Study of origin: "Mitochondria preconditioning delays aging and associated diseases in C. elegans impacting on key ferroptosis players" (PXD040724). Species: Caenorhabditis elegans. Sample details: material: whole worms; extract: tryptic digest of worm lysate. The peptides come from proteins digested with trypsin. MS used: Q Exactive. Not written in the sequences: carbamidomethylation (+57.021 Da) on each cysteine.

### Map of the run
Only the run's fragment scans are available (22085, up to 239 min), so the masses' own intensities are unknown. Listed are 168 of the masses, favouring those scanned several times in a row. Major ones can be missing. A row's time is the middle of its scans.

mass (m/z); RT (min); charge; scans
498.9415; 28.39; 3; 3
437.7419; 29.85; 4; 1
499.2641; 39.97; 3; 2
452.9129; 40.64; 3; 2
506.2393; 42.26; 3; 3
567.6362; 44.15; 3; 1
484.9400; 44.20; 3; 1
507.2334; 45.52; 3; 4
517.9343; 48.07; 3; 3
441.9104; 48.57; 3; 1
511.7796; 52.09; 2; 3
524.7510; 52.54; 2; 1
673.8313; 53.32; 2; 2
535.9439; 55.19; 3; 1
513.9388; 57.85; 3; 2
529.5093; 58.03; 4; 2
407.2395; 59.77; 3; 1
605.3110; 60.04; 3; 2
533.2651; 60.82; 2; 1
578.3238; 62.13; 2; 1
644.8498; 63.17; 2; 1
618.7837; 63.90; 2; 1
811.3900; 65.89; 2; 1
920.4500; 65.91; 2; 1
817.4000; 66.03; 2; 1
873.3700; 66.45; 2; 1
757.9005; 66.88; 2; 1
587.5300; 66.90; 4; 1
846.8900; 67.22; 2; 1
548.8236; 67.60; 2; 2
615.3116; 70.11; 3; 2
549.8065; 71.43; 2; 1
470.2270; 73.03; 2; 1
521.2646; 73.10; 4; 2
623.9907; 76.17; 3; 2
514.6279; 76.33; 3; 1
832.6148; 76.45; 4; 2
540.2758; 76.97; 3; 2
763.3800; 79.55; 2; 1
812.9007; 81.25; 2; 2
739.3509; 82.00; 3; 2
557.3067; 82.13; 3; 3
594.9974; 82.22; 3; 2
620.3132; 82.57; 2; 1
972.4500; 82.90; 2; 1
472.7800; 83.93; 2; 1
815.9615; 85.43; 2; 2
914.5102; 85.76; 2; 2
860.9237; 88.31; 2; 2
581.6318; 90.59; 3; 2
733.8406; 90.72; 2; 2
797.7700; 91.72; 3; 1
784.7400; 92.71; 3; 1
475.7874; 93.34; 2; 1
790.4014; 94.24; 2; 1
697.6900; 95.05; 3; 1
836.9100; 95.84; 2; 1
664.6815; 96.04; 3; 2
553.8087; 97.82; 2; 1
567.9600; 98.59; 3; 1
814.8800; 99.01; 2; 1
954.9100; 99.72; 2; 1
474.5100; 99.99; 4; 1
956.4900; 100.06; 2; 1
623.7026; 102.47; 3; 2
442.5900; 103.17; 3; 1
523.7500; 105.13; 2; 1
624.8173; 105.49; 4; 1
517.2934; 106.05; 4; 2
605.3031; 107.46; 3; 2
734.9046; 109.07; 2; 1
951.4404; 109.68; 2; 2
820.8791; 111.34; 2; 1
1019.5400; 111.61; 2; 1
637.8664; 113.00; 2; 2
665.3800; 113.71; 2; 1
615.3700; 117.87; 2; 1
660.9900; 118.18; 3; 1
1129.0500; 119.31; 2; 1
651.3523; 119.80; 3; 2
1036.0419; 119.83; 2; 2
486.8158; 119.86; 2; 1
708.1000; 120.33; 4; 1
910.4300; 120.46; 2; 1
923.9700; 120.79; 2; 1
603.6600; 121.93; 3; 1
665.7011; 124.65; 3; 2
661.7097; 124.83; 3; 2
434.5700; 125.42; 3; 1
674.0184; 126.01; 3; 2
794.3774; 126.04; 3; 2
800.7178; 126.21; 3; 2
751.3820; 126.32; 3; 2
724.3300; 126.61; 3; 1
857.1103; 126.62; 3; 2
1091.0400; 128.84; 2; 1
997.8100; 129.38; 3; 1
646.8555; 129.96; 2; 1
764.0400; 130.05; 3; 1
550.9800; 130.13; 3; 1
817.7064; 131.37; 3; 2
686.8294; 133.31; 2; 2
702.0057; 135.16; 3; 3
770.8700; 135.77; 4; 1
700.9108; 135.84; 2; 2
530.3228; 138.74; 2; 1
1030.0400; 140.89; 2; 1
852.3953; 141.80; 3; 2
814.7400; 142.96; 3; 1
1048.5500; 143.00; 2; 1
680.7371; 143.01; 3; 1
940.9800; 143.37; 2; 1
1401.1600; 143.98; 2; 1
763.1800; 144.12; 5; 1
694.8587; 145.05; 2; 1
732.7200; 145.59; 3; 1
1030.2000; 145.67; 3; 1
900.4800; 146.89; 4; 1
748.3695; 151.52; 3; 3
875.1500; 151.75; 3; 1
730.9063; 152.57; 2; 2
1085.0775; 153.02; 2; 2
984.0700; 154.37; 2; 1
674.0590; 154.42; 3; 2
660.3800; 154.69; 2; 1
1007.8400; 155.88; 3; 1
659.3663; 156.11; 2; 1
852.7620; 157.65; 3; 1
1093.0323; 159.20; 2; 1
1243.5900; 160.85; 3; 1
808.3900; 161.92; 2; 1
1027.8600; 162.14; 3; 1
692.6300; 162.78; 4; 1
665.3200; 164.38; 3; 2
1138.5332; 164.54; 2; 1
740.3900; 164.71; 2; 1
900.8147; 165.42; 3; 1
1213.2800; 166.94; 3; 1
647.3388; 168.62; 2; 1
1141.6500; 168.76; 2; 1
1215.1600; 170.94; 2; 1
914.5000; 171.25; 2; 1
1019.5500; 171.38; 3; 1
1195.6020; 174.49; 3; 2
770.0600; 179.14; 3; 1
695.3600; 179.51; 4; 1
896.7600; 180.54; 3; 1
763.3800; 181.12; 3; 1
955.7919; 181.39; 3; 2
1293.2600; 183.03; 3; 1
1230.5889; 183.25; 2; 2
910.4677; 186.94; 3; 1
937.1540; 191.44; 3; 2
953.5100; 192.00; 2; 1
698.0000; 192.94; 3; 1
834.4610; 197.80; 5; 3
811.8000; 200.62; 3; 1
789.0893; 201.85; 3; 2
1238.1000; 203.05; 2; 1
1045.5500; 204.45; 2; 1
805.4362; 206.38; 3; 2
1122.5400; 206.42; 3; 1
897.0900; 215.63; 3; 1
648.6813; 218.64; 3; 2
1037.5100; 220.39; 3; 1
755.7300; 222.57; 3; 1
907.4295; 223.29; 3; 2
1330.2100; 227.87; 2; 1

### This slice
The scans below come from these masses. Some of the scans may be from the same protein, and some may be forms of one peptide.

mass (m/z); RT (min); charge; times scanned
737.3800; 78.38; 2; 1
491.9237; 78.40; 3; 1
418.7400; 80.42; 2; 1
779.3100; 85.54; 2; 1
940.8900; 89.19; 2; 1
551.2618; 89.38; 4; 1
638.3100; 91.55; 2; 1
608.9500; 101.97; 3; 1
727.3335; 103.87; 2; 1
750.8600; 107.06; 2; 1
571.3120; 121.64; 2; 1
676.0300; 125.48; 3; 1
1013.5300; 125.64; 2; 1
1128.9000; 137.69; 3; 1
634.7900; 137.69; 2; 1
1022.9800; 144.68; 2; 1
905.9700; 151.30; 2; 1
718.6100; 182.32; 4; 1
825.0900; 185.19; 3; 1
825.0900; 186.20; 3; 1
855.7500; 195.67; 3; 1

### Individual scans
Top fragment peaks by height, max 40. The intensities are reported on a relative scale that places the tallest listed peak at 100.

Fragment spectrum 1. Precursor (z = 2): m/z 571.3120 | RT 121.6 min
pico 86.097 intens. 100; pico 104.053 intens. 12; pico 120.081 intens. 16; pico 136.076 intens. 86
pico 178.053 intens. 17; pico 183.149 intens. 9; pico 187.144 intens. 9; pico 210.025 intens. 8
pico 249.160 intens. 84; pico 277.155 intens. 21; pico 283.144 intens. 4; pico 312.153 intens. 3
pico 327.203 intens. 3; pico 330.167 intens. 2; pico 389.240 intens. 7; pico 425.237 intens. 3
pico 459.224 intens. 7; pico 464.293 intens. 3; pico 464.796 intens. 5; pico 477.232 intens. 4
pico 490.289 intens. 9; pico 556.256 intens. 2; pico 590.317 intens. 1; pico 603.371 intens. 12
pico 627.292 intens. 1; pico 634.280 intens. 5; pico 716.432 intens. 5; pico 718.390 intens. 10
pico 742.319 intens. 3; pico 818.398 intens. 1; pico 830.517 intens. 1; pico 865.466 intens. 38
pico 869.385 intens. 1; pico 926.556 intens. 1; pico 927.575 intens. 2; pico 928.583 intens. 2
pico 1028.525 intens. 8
Identified fragments:
* 389.240 = y3 +LEK
* 490.289 = y4 +T
* 603.371 = y5 +I
* 718.390 = y6 +D
* 865.466 = y7 +F
* 1028.525 = y8 +Y
* 277.155 = b2 +LY
* 249.160 = a2
* 312.153 = internal DIT-18
* 330.167 = internal DIT
* 477.232 = internal FDIT
* 86.097 = immonium L/I
* 120.081 = immonium F
* 136.076 = immonium Y
Best hit: LYFDITLEK
Probability correct: 99%
Source protein: peptidylprolyl isomerase (fkb-5, Q95Q60)

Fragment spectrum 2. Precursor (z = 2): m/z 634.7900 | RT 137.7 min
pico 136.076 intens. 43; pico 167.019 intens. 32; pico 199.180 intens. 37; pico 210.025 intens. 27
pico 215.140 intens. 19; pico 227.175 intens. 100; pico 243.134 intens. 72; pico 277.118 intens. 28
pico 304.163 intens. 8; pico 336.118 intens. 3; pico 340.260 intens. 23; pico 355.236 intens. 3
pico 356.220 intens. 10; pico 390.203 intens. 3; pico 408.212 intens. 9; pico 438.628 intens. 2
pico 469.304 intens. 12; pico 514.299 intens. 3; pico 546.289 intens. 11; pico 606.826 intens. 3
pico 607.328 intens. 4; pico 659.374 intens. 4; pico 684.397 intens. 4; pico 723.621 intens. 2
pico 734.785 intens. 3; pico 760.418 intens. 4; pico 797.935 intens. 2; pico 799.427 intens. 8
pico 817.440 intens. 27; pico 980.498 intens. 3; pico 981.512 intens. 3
Identified fragments:
* 304.163 = y2 +ER
* 546.289 = y4 +LE
* 659.374 = y5 +I
* 760.418 = y6 +T
* 817.440 = y7 +G
* 980.498 = y8 +Y
* 799.427 = y7-18
* 336.118 = internal DYG
* 356.220 = internal ILE
* 136.076 = immonium Y
Best hit: [Acetyl]-MDYGTILEER
Probability correct: 90%
Source protein: FIS1-related protein fis-2 (fis-2, Q6AHP8)

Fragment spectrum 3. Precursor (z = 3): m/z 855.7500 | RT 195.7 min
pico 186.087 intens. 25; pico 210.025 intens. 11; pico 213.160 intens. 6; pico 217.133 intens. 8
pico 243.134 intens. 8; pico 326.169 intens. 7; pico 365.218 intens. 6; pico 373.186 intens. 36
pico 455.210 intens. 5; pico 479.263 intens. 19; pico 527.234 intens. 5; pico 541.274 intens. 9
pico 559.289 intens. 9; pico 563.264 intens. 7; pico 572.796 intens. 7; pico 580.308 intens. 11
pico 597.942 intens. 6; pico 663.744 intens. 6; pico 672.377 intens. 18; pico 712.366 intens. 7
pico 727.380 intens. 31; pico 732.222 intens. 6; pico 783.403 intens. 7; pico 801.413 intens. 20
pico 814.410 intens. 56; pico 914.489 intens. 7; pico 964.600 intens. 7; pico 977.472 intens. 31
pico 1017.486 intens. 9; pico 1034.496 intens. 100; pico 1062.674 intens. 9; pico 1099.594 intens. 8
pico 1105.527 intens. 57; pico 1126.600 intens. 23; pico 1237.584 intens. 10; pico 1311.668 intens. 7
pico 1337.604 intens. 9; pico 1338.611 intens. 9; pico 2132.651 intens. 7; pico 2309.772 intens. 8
Identified fragments:
* 365.218 = y3 +FAK
* 479.263 = y4 +N
* 580.308 = y5 +T
* 727.380 = y6 +F
* 814.410 = y7 +S
* 977.472 = y8 +Y
* 1034.496 = y9 +G
* 1105.527 = y10 +A
* 1337.604 = y12 +TM
* 186.087 = b2 +GQ
* 1311.668 = b12-18
* 213.160 = internal VI
* 243.134 = internal IE
* 373.186 = internal QPF
* 559.289 = internal PFQSV
* 1338.611 = y12+i
Best hit: GQPFQSVIELETMAGYSFTNFAK
Probability correct: 99%
Source protein: Deoxyribonuclease-2 (nuc-1, Q17778)

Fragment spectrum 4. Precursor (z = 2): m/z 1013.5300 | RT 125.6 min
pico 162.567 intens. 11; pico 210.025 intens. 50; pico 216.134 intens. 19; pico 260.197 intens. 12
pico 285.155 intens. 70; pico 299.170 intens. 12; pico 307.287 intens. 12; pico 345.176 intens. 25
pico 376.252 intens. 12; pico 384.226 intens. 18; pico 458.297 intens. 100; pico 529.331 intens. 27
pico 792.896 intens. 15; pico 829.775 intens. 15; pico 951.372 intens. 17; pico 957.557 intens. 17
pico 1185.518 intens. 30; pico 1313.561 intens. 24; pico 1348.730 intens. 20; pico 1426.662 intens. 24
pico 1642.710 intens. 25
Identified fragments:
* 260.197 = y2 +LK
* 458.297 = y4 +PT
* 529.331 = y5 +A
* 957.557 = y9
* 1348.730 = y12 +DLY
* 216.134 = b2 +SK
* 345.176 = b3 +E
Best hit: SKEFNADLYDTLVAPTLK with an M+1 precursor
Probability correct: 85%
Alternatives: SKEFN[Deamidated]ADLYDTLVAPTLK (5%)
A deamidated peptide is hard to tell from a heavier isotope of the unmodified one.
Source protein: Deoxyribonuclease-2 (nuc-1, Q17778)

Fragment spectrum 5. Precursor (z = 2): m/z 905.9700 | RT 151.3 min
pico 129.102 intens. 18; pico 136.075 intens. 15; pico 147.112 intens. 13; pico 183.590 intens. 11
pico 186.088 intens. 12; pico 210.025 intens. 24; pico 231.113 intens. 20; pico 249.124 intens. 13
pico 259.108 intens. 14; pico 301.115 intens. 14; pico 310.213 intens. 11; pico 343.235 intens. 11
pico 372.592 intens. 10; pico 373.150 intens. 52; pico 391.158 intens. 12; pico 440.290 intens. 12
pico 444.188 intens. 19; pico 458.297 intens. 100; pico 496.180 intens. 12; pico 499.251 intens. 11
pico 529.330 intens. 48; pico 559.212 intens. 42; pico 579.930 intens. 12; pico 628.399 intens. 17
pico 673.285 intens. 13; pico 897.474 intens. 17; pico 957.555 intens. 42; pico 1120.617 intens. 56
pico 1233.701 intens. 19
Identified fragments:
* 147.112 = y1 +K
* 458.297 = y4 +PTL
* 529.330 = y5 +A
* 628.399 = y6 +V
* 957.555 = y9 +DTL
* 1120.617 = y10 +Y
* 1233.701 = y11 +L
* 391.158 = b3 +EFN
* 129.102 = y1-18
* 343.235 = y3-18
* 259.108 = b2-18
* 373.150 = b3-18
* 444.188 = b4-18
* 559.212 = b5-18
* 249.124 = a2
* 186.088 = internal NA
* 136.075 = immonium Y
Best hit: EFNADLYDTLVAPTLK with an M+1 precursor
Probability correct: 99%
Source protein: Deoxyribonuclease-2 (nuc-1, Q17778)

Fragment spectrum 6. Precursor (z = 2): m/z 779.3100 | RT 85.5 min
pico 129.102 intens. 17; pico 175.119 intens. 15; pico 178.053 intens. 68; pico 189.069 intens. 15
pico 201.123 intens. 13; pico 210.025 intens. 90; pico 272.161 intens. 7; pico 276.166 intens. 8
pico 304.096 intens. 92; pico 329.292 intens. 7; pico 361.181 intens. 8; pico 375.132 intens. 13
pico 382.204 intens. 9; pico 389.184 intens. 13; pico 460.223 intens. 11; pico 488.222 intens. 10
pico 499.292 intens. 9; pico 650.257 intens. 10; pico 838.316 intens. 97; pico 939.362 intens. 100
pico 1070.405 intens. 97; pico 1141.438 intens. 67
Identified fragments:
* 175.119 = y1 +R
* 361.181 = y3 +GE
* 650.257 = y5 +CE
* 838.316 = y7 +GM
* 939.362 = y8 +T
* 1070.405 = y9 +M
* 1141.438 = y10 +A
* 189.069 = b2 +GM
* 304.096 = b3 +D
* 488.222 = b5 +IA
* 460.223 = a5
Best hit: GMDIAMTGMCEGER
Probability correct: 99%
Source protein: peptidylprolyl isomerase (fkb-5, Q95Q60)

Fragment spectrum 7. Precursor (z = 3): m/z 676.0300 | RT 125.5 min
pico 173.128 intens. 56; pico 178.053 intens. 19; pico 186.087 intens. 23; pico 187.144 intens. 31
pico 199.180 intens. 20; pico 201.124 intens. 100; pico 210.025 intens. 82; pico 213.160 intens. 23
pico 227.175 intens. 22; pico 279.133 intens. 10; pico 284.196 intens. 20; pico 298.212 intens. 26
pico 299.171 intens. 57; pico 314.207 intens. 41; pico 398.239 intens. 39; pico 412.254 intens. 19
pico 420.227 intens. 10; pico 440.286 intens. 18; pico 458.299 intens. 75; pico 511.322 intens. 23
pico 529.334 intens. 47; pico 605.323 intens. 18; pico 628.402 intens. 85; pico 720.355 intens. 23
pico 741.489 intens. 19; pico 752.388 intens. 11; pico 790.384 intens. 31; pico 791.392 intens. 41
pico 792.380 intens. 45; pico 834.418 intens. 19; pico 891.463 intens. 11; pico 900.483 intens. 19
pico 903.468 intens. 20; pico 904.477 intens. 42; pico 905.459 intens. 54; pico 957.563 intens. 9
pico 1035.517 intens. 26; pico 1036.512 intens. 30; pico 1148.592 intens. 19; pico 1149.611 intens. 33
Identified fragments:
* 458.299 = y4
* 529.334 = y5 +A
* 628.402 = y6 +V
* 741.489 = y7 +L
* 957.563 = y9 +DT
* 905.459 = y16^2
* 440.286 = y4-18
* 511.322 = y5-18
* 284.196 = internal LVA
* 314.207 = internal TLV
Best hit: SKEFNADLYDTLVAPTLK with an M+1 precursor
Probability correct: 85%
Alternatives: none of these (15%)
Source protein: Deoxyribonuclease-2 (nuc-1, Q17778)

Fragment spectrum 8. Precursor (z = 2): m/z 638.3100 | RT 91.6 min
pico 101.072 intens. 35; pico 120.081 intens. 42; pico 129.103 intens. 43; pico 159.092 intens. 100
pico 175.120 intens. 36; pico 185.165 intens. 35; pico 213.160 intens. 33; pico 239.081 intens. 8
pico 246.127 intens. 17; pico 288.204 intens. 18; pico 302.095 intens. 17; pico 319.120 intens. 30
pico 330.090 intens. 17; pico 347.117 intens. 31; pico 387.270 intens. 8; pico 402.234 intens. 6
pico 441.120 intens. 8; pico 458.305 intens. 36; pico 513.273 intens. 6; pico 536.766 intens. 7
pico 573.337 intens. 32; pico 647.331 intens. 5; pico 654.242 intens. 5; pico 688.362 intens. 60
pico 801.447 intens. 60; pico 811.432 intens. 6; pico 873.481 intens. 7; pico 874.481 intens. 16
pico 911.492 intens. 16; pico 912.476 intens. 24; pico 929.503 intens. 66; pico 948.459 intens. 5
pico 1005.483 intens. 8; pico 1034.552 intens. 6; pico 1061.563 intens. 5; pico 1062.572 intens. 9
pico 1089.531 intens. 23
Identified fragments:
* 175.120 = y1 +R
* 288.204 = y2 +L
* 387.270 = y3 +V
* 458.305 = y4 +A
* 573.337 = y5 +D
* 688.362 = y6 +D
* 801.447 = y7 +I
* 929.503 = y8 +Q
* 1089.531 = y9 +C
* 347.117 = b2 +WC
* 911.492 = y8-18
* 912.476 = y8-17
* 536.766 = y9-17^2
* 319.120 = a2
* 185.165 = internal VL-28
* 213.160 = internal VL
* 302.095 = internal DDA
* 101.072 = immonium Q
* 159.092 = immonium W
Best hit: WCQIDDAVLR
Probability correct: 99%
Source protein: Delta(5) fatty acid desaturase fat-4 (fat-4, G5EG11)

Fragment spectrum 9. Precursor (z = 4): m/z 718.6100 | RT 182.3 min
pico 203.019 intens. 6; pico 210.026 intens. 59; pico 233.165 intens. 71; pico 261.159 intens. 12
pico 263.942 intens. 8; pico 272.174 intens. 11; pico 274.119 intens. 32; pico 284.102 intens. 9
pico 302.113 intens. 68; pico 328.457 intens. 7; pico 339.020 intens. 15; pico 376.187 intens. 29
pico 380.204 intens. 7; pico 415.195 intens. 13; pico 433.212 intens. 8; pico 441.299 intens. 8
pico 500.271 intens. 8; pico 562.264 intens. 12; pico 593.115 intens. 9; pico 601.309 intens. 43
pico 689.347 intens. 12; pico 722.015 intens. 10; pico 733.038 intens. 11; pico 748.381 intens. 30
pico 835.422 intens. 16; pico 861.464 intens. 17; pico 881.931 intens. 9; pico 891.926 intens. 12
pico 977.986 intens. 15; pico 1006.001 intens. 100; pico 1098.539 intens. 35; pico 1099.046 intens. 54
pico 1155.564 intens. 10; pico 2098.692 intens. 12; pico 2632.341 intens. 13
Identified fragments:
* 272.174 = y2 +PR
* 601.309 = y5 +PTM
* 748.381 = y6 +F
* 861.464 = y7 +L
* 689.347 = y11^2
* 835.422 = y13^2 +YQ[Deamidated]
* 1006.001 = y17^2
* 1099.046 = y18^2 +W
* 733.038 = y18^3
* 1155.564 = y19^2 +L
* 261.159 = b2 +FI
* 376.187 = b3 +D
* 562.264 = b4 +W
* 233.165 = a2
* 274.119 = internal DW-28
* 302.113 = internal DW
* 415.195 = internal IDW
Best hit: FIDWLWGGLNYQ[Deamidated]IEHHLFPTMPR
Probability correct: 70%
Alternatives: FIDWLWGGLNYQIEHHLFPTMPR with an M+1 precursor (10%); FIDWLWGGLN[Deamidated]YQIEHHLFPTMPR (10%)
Source protein: Delta(5) fatty acid desaturase fat-4 (fat-4, G5EG11) (or a close relative)

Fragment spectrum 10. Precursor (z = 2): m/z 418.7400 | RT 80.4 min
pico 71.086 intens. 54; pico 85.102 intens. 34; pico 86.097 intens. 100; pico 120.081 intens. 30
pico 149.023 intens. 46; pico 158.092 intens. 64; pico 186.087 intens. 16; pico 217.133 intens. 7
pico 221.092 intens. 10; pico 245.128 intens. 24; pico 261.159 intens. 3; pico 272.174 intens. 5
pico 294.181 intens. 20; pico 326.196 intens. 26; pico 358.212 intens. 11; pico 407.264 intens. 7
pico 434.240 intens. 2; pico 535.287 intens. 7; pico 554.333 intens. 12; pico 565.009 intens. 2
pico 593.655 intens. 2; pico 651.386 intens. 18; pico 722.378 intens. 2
Identified fragments:
* 294.181 = y2 +FK
* 407.264 = y3 +I
* 554.333 = y4 +F
* 651.386 = y5 +P
* 326.196 = y5^2
* 186.087 = b2 +NA
* 158.092 = a2
* 217.133 = internal PF-28
* 245.128 = internal PF
* 261.159 = internal FI
* 358.212 = internal PFI
* 86.097 = immonium L/I
* 120.081 = immonium F
Best hit: NAPFIFK
Probability correct: 90%
Source protein: peptidylprolyl isomerase (fkb-5, Q95Q60)

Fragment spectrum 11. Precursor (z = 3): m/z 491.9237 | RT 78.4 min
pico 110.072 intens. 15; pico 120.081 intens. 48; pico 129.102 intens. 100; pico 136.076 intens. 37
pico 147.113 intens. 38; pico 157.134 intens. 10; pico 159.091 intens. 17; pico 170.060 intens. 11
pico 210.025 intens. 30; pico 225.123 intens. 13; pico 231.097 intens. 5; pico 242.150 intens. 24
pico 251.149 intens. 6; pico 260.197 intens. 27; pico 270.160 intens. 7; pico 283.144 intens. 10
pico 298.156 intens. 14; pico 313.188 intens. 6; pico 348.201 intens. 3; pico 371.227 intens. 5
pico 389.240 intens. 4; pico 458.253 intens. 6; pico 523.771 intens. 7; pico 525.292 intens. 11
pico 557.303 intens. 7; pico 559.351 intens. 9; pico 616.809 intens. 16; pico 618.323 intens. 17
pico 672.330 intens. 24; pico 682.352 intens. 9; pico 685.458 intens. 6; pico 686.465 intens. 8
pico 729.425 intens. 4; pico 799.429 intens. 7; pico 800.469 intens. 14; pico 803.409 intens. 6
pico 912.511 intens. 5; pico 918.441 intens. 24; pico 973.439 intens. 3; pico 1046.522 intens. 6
Identified fragments:
* 147.113 = y1 +K
* 260.197 = y2 +I
* 389.240 = y3 +E
* 559.351 = y5 +GL
* 803.409 = y7 +ED
* 918.441 = y8 +D
* 523.771 = y9^2 +K
* 616.809 = y10^2 +W
* 242.150 = b2 +LQ
* 129.102 = y1-18
* 371.227 = y3-18
* 672.330 = y11-17^2
* 225.123 = b2-17
* 159.091 = immonium W
Best hit: LQWKDEDGLEIK
Probability correct: 99%
Source protein: peptidylprolyl isomerase (fkb-5, Q95Q60)

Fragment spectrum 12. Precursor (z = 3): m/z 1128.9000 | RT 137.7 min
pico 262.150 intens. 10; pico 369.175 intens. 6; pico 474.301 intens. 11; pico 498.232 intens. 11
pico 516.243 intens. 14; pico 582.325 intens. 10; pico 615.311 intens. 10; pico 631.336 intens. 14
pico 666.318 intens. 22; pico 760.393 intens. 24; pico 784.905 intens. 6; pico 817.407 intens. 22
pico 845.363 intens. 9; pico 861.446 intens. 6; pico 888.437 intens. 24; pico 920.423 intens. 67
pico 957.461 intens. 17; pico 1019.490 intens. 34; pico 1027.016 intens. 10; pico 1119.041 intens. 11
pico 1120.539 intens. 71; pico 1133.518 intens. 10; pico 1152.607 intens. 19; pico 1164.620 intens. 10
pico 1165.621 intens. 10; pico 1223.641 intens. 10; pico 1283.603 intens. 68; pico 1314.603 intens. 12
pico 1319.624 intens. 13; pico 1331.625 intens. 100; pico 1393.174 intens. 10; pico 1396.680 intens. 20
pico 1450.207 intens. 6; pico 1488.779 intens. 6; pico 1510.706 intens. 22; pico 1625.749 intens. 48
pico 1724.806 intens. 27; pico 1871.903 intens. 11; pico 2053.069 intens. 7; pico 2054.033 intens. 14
Identified fragments:
* 631.336 = y6
* 817.407 = y8 +AD
* 888.437 = y9 +A
* 1019.490 = y10 +M
* 1133.518 = y11 +N
* 1331.625 = y13 +PT
* 666.318 = y13^2
* 1319.624 = y24^2
* 1393.174 = y25^2 +F
* 1164.620 = b10
* 1488.779 = b13 +PNI
* 2054.033 = b18
* 1314.603 = y13-17
* 582.325 = b6-18
* 861.446 = b15-17^2
* 1165.621 = b10+i
Best hit: SIGTQLFFNRPNIYSSN[Deamidated]LPTNMAADNADLAK
Probability correct: 70%
Alternatives: SIGTQLFFNRPN[Deamidated]IYSSNLPTNMAADNADLAK (10%); SIGTQLFFNRPNIYSSNLPTNMAADNADLAK with an M+1 precursor (5%)
A deamidated peptide is hard to tell from a heavier isotope of the unmodified one.
Source protein: Deoxyribonuclease-2 (nuc-1, Q17778)

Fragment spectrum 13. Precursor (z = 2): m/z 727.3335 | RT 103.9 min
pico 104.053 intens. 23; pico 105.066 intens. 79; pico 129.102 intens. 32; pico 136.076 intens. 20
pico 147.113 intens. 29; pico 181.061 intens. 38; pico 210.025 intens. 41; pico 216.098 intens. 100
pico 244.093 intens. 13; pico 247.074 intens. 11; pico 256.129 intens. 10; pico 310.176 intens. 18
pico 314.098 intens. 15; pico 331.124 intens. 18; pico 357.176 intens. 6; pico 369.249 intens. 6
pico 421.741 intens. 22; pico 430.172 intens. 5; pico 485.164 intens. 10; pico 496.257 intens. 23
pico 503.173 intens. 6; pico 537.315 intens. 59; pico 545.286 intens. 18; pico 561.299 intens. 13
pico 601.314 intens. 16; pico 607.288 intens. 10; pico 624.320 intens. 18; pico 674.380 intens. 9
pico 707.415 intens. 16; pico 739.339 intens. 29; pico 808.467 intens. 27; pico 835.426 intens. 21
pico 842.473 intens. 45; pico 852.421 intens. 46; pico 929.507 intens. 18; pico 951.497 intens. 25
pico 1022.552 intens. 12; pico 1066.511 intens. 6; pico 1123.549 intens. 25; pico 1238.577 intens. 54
Identified fragments:
* 147.113 = y1 +K
* 310.176 = y2 +Y
* 496.257 = y3 +W
* 624.320 = y4 +Q
* 739.339 = y5 +D
* 852.421 = y6 +L
* 951.497 = y7 +V
* 1066.511 = y8 +D
* 1123.549 = y9 +G
* 1238.577 = y10 +D
* 216.098 = b2 +SQ
* 331.124 = b3 +D
* 503.173 = b5 +GD
* 129.102 = y1-18
* 607.288 = y4-17
* 314.098 = b3-17
* 485.164 = b5-18
* 244.093 = internal QD
* 357.176 = internal LDQ
* 430.172 = internal DQW
* 136.076 = immonium Y
Best hit: SQDGDVLDQWYK
Probability correct: 99%
Source protein: peptidylprolyl isomerase (fkb-5, Q95Q60)

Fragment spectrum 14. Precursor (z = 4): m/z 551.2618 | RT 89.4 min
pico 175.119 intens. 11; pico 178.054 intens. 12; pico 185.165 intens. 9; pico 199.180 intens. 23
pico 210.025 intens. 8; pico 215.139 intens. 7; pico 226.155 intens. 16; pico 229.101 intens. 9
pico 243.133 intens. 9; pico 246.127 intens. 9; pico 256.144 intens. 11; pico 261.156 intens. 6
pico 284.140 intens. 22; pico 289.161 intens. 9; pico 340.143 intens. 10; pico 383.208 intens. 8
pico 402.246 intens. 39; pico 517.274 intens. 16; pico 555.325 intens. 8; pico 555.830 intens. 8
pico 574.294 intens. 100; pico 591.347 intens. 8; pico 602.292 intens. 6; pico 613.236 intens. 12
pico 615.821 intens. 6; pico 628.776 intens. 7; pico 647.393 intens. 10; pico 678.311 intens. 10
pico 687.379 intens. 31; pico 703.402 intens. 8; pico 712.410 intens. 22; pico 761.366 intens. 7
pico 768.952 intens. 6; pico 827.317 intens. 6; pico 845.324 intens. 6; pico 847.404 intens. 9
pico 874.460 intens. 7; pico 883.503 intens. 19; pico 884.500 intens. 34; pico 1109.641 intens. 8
Identified fragments:
* 175.119 = y1 +R
* 289.161 = y2 +N
* 402.246 = y3 +I
* 517.274 = y4 +D
* 574.294 = y5 +G
* 687.379 = y6 +I
* 847.404 = y7 +C
* 340.143 = b3 +MAH
* 613.236 = b6 +SAD
* 845.324 = b8 +MT
* 628.776 = b11^2 +KPW
* 678.311 = b12^2 +V
* 827.317 = b8-18
* 226.155 = internal KP
* 256.144 = internal PW-28
* 284.140 = internal PW
* 383.208 = internal PWV
Best hit: MAHSADMTKPWVCIGDINR
Probability correct: 99%
Source protein: Deoxyribonuclease-2 (nuc-1, Q17778)

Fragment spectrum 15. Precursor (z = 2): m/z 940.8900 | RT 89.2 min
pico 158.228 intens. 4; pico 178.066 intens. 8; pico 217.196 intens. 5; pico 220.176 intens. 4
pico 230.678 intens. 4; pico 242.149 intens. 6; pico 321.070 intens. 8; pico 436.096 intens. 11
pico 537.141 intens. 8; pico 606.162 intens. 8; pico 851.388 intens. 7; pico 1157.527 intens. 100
Identified fragments:
* 1157.527 = y9
* 321.070 = b2 +CC
* 436.096 = b3 +D
* 537.141 = b4 +T
* 606.162 = b5-18
Best hit: CCDTSVPQAYCDYIK with an M+1 precursor
Probability correct: 85%
Alternatives: none of these (15%)

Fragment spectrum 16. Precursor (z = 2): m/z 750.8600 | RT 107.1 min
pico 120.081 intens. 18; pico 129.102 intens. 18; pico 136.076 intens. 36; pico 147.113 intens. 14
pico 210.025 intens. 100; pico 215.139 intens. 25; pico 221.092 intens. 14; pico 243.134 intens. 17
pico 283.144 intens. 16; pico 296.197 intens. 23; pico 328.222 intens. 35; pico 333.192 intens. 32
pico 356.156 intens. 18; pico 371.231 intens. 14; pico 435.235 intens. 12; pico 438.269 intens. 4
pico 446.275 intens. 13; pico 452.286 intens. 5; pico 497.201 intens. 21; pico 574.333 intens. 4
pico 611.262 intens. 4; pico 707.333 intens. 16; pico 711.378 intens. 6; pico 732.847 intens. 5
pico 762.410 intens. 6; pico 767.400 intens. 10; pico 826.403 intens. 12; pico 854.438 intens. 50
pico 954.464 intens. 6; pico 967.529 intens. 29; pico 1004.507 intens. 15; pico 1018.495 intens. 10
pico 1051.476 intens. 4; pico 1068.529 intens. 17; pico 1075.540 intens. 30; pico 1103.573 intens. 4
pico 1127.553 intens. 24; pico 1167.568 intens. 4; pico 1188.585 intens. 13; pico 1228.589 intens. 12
Identified fragments:
* 147.113 = y1 +K
* 333.192 = y2 +W
* 446.275 = y3 +L
* 767.400 = y6 +SSF
* 854.438 = y7 +S
* 967.529 = y8 +I
* 1127.553 = y9 +C
* 1228.589 = y10 +T
* 129.102 = y1-18
* 356.156 = b5-18
* 120.081 = immonium F
Best hit: GGGTTCISSSFLWK
Probability correct: 99%
Source protein: Deoxyribonuclease-2 (nuc-1, Q17778)

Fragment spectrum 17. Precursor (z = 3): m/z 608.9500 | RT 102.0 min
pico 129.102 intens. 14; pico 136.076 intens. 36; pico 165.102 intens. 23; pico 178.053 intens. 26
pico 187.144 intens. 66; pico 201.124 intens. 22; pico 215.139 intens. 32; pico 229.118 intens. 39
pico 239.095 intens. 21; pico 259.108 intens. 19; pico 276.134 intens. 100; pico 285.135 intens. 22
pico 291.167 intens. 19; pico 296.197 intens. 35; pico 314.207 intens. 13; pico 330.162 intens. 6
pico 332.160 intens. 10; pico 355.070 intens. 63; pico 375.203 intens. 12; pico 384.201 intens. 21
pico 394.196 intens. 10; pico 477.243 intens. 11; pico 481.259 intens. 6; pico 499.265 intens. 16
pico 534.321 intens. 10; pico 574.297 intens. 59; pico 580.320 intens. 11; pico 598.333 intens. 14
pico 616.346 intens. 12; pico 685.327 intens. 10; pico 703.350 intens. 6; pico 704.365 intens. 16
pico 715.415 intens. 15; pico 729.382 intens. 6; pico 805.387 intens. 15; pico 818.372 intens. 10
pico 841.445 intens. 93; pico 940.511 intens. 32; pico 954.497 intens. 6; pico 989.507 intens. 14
Identified fragments:
* 291.167 = y3 +GSK
* 477.243 = y4 +W
* 574.297 = y5 +P
* 703.350 = y6 +E
* 818.372 = y7 +D
* 215.139 = b2 +TI
* 499.265 = b4 +FH
* 598.333 = b5 +V
* 729.382 = b6 +M
* 129.102 = y1-18
* 685.327 = y6-18
* 481.259 = b4-18
* 580.320 = b5-18
* 187.144 = a2
* 384.201 = internal FHV
* 136.076 = immonium Y
Best hit: TIFHVMYNDEPWGSK with an M+1 precursor
Probability correct: 70%
Alternatives: TIFHVMYN[Deamidated]DEPWGSK (30%)
A deamidated peptide is hard to tell from a heavier isotope of the unmodified one.
Source protein: Deoxyribonuclease-2 (nuc-1, Q17778)

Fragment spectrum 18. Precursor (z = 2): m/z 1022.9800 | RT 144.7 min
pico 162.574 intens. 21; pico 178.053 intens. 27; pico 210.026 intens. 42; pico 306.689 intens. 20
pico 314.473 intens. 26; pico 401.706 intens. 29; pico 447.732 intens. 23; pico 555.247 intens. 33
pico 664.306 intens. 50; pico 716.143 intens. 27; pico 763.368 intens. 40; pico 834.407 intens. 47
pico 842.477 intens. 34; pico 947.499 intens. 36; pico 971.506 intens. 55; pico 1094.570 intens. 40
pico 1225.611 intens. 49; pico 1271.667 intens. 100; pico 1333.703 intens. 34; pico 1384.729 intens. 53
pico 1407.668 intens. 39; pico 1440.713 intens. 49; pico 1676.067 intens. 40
Identified fragments:
* 664.306 = y5
* 763.368 = y6 +V
* 834.407 = y7 +A
* 947.499 = y8 +L
* 1094.570 = y9 +F
* 1225.611 = y10 +M
Best hit: STNSDTTIMFLAVYNPDR
Probability correct: 90%
Source protein: CUB_2 domain-containing protein (hpo-6, Q95Y17)

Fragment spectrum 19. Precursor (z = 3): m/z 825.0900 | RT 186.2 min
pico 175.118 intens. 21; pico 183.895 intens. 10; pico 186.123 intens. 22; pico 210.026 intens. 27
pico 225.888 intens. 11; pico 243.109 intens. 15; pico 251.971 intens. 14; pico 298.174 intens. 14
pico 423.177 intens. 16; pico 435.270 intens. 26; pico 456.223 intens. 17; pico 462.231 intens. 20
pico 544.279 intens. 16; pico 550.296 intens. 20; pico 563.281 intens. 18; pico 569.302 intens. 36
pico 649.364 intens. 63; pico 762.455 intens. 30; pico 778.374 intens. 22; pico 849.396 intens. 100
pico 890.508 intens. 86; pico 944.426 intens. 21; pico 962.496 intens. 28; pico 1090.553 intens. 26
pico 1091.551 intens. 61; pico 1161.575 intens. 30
Identified fragments:
* 175.118 = y1 +R
* 435.270 = y3 +LF
* 550.296 = y4 +D
* 649.364 = y5 +V
* 762.455 = y6 +L
* 890.508 = y7 +Q
* 944.426 = b8
* 962.496 = b16^2
Best hit: DNIKEDQTLYYTVQLVDLFR
Probability correct: 90%
Source protein: peptidylprolyl isomerase (fkb-5, Q95Q60)

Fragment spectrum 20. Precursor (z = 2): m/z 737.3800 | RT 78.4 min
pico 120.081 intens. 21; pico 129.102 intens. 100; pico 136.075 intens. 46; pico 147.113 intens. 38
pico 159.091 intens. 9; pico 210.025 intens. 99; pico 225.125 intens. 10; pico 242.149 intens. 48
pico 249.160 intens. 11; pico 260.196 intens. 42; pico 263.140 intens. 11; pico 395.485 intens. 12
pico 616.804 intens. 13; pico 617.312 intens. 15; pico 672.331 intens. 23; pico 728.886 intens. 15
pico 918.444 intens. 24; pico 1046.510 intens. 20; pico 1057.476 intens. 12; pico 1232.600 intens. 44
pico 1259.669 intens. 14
Same neutral mass as scan 11, in a different charge state and at about the same time. The peaks in common include scan 11's b2, y1, y2, y8 and y10^2.
Identified fragments:
* 147.113 = y1 +K
* 260.196 = y2 +I
* 918.444 = y8
* 1232.600 = y10 +WK
* 616.804 = y10^2
* 242.149 = b2 +LQ
* 129.102 = y1-18
* 672.331 = y11-17^2
* 225.125 = b2-17
* 159.091 = immonium W
Best hit: LQWKDEDGLEIK
Probability correct: 90%
Source protein: peptidylprolyl isomerase (fkb-5, Q95Q60)

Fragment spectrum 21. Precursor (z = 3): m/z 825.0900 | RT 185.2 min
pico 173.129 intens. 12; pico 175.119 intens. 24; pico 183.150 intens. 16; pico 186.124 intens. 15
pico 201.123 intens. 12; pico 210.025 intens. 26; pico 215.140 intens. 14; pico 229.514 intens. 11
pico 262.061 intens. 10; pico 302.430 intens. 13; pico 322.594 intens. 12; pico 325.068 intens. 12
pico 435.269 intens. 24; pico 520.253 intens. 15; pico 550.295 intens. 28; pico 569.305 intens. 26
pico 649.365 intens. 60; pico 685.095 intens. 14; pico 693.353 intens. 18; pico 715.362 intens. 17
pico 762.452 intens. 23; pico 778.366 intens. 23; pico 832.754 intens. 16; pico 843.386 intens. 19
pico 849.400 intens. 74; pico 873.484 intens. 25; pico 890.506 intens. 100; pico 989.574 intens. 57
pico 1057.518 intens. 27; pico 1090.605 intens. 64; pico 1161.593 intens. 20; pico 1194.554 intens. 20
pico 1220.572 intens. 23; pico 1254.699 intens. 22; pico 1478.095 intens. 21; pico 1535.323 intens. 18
Same precursor as scan 19. The peaks in common include that scan's y1, y3, y4, y5, y6 and y7.
Identified fragments:
* 175.119 = y1 +R
* 435.269 = y3 +LF
* 550.295 = y4 +D
* 649.365 = y5 +V
* 762.452 = y6 +L
* 890.506 = y7 +Q
* 989.574 = y8 +V
* 843.386 = b7
* 1057.518 = b9 +TL
* 1220.572 = b10 +Y
* 873.484 = y7-17
* 520.253 = b9-18^2
* 173.129 = internal TV-28
* 201.123 = internal TV
* 215.140 = internal TL
Best hit: DNIKEDQTLYYTVQLVDLFR
Probability correct: 99%
Source protein: peptidylprolyl isomerase (fkb-5, Q95Q60)

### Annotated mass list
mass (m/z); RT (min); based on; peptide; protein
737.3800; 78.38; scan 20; LQWKDEDGLEIK; fkb-5
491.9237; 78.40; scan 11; LQWKDEDGLEIK; fkb-5
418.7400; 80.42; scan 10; NAPFIFK; fkb-5
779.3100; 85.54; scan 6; GMDIAMTGMCEGER; fkb-5
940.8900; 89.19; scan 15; CCDTSVPQAYCDYIK with an M+1 precursor; -
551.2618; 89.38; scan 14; MAHSADMTKPWVCIGDINR; nuc-1
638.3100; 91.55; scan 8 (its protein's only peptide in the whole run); WCQIDDAVLR; fat-4 (rests on one peptide)
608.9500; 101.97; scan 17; TIFHVMYNDEPWGSK with an M+1 precursor (uncertain); nuc-1
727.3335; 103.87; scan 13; SQDGDVLDQWYK; fkb-5
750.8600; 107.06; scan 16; GGGTTCISSSFLWK; nuc-1
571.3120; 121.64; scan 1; LYFDITLEK; fkb-5
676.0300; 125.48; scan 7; SKEFNADLYDTLVAPTLK with an M+1 precursor; nuc-1
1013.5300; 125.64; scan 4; SKEFNADLYDTLVAPTLK with an M+1 precursor; nuc-1
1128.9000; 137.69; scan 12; SIGTQLFFNRPNIYSSN[Deamidated]LPTNMAADNADLAK (uncertain); nuc-1
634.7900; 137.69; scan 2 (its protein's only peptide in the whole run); [Acetyl]-MDYGTILEER; fis-2 (rests on one peptide)
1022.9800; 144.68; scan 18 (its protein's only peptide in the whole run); STNSDTTIMFLAVYNPDR; hpo-6 (rests on one peptide)
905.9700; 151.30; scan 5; EFNADLYDTLVAPTLK with an M+1 precursor; nuc-1
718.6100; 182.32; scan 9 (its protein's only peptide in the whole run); FIDWLWGGLNYQ[Deamidated]IEHHLFPTMPR (modification uncertain); fat-4 (or a close relative) (rests on one peptide)
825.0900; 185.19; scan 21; DNIKEDQTLYYTVQLVDLFR; fkb-5
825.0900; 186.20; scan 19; DNIKEDQTLYYTVQLVDLFR; fkb-5
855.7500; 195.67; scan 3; GQPFQSVIELETMAGYSFTNFAK; nuc-1

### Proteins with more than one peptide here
- Scans 1, 6, 10, 11, 13, 19, 20 and 21: 6 peptides of peptidylprolyl isomerase (fkb-5, Q95Q60). These scans cover residues 58-69, 83-94, 156-175, 231-237, 246-259 and 285-293 of its 300 residues.
- Scans 3, 4, 5, 7, 12, 14, 16 and 17: 7 peptides of Deoxyribonuclease-2 (nuc-1, Q17778). These scans cover residues 99-113, 198-228, 237-277, 324-342 and 350-363 of its 375 residues.
- Scans 8 and 9: 2 peptides of Delta(5) fatty acid desaturase fat-4 (fat-4, G5EG11). These scans cover residues 19-28 and 373-395 of its 447 residues. 1 of the peptides could also come from a close relative.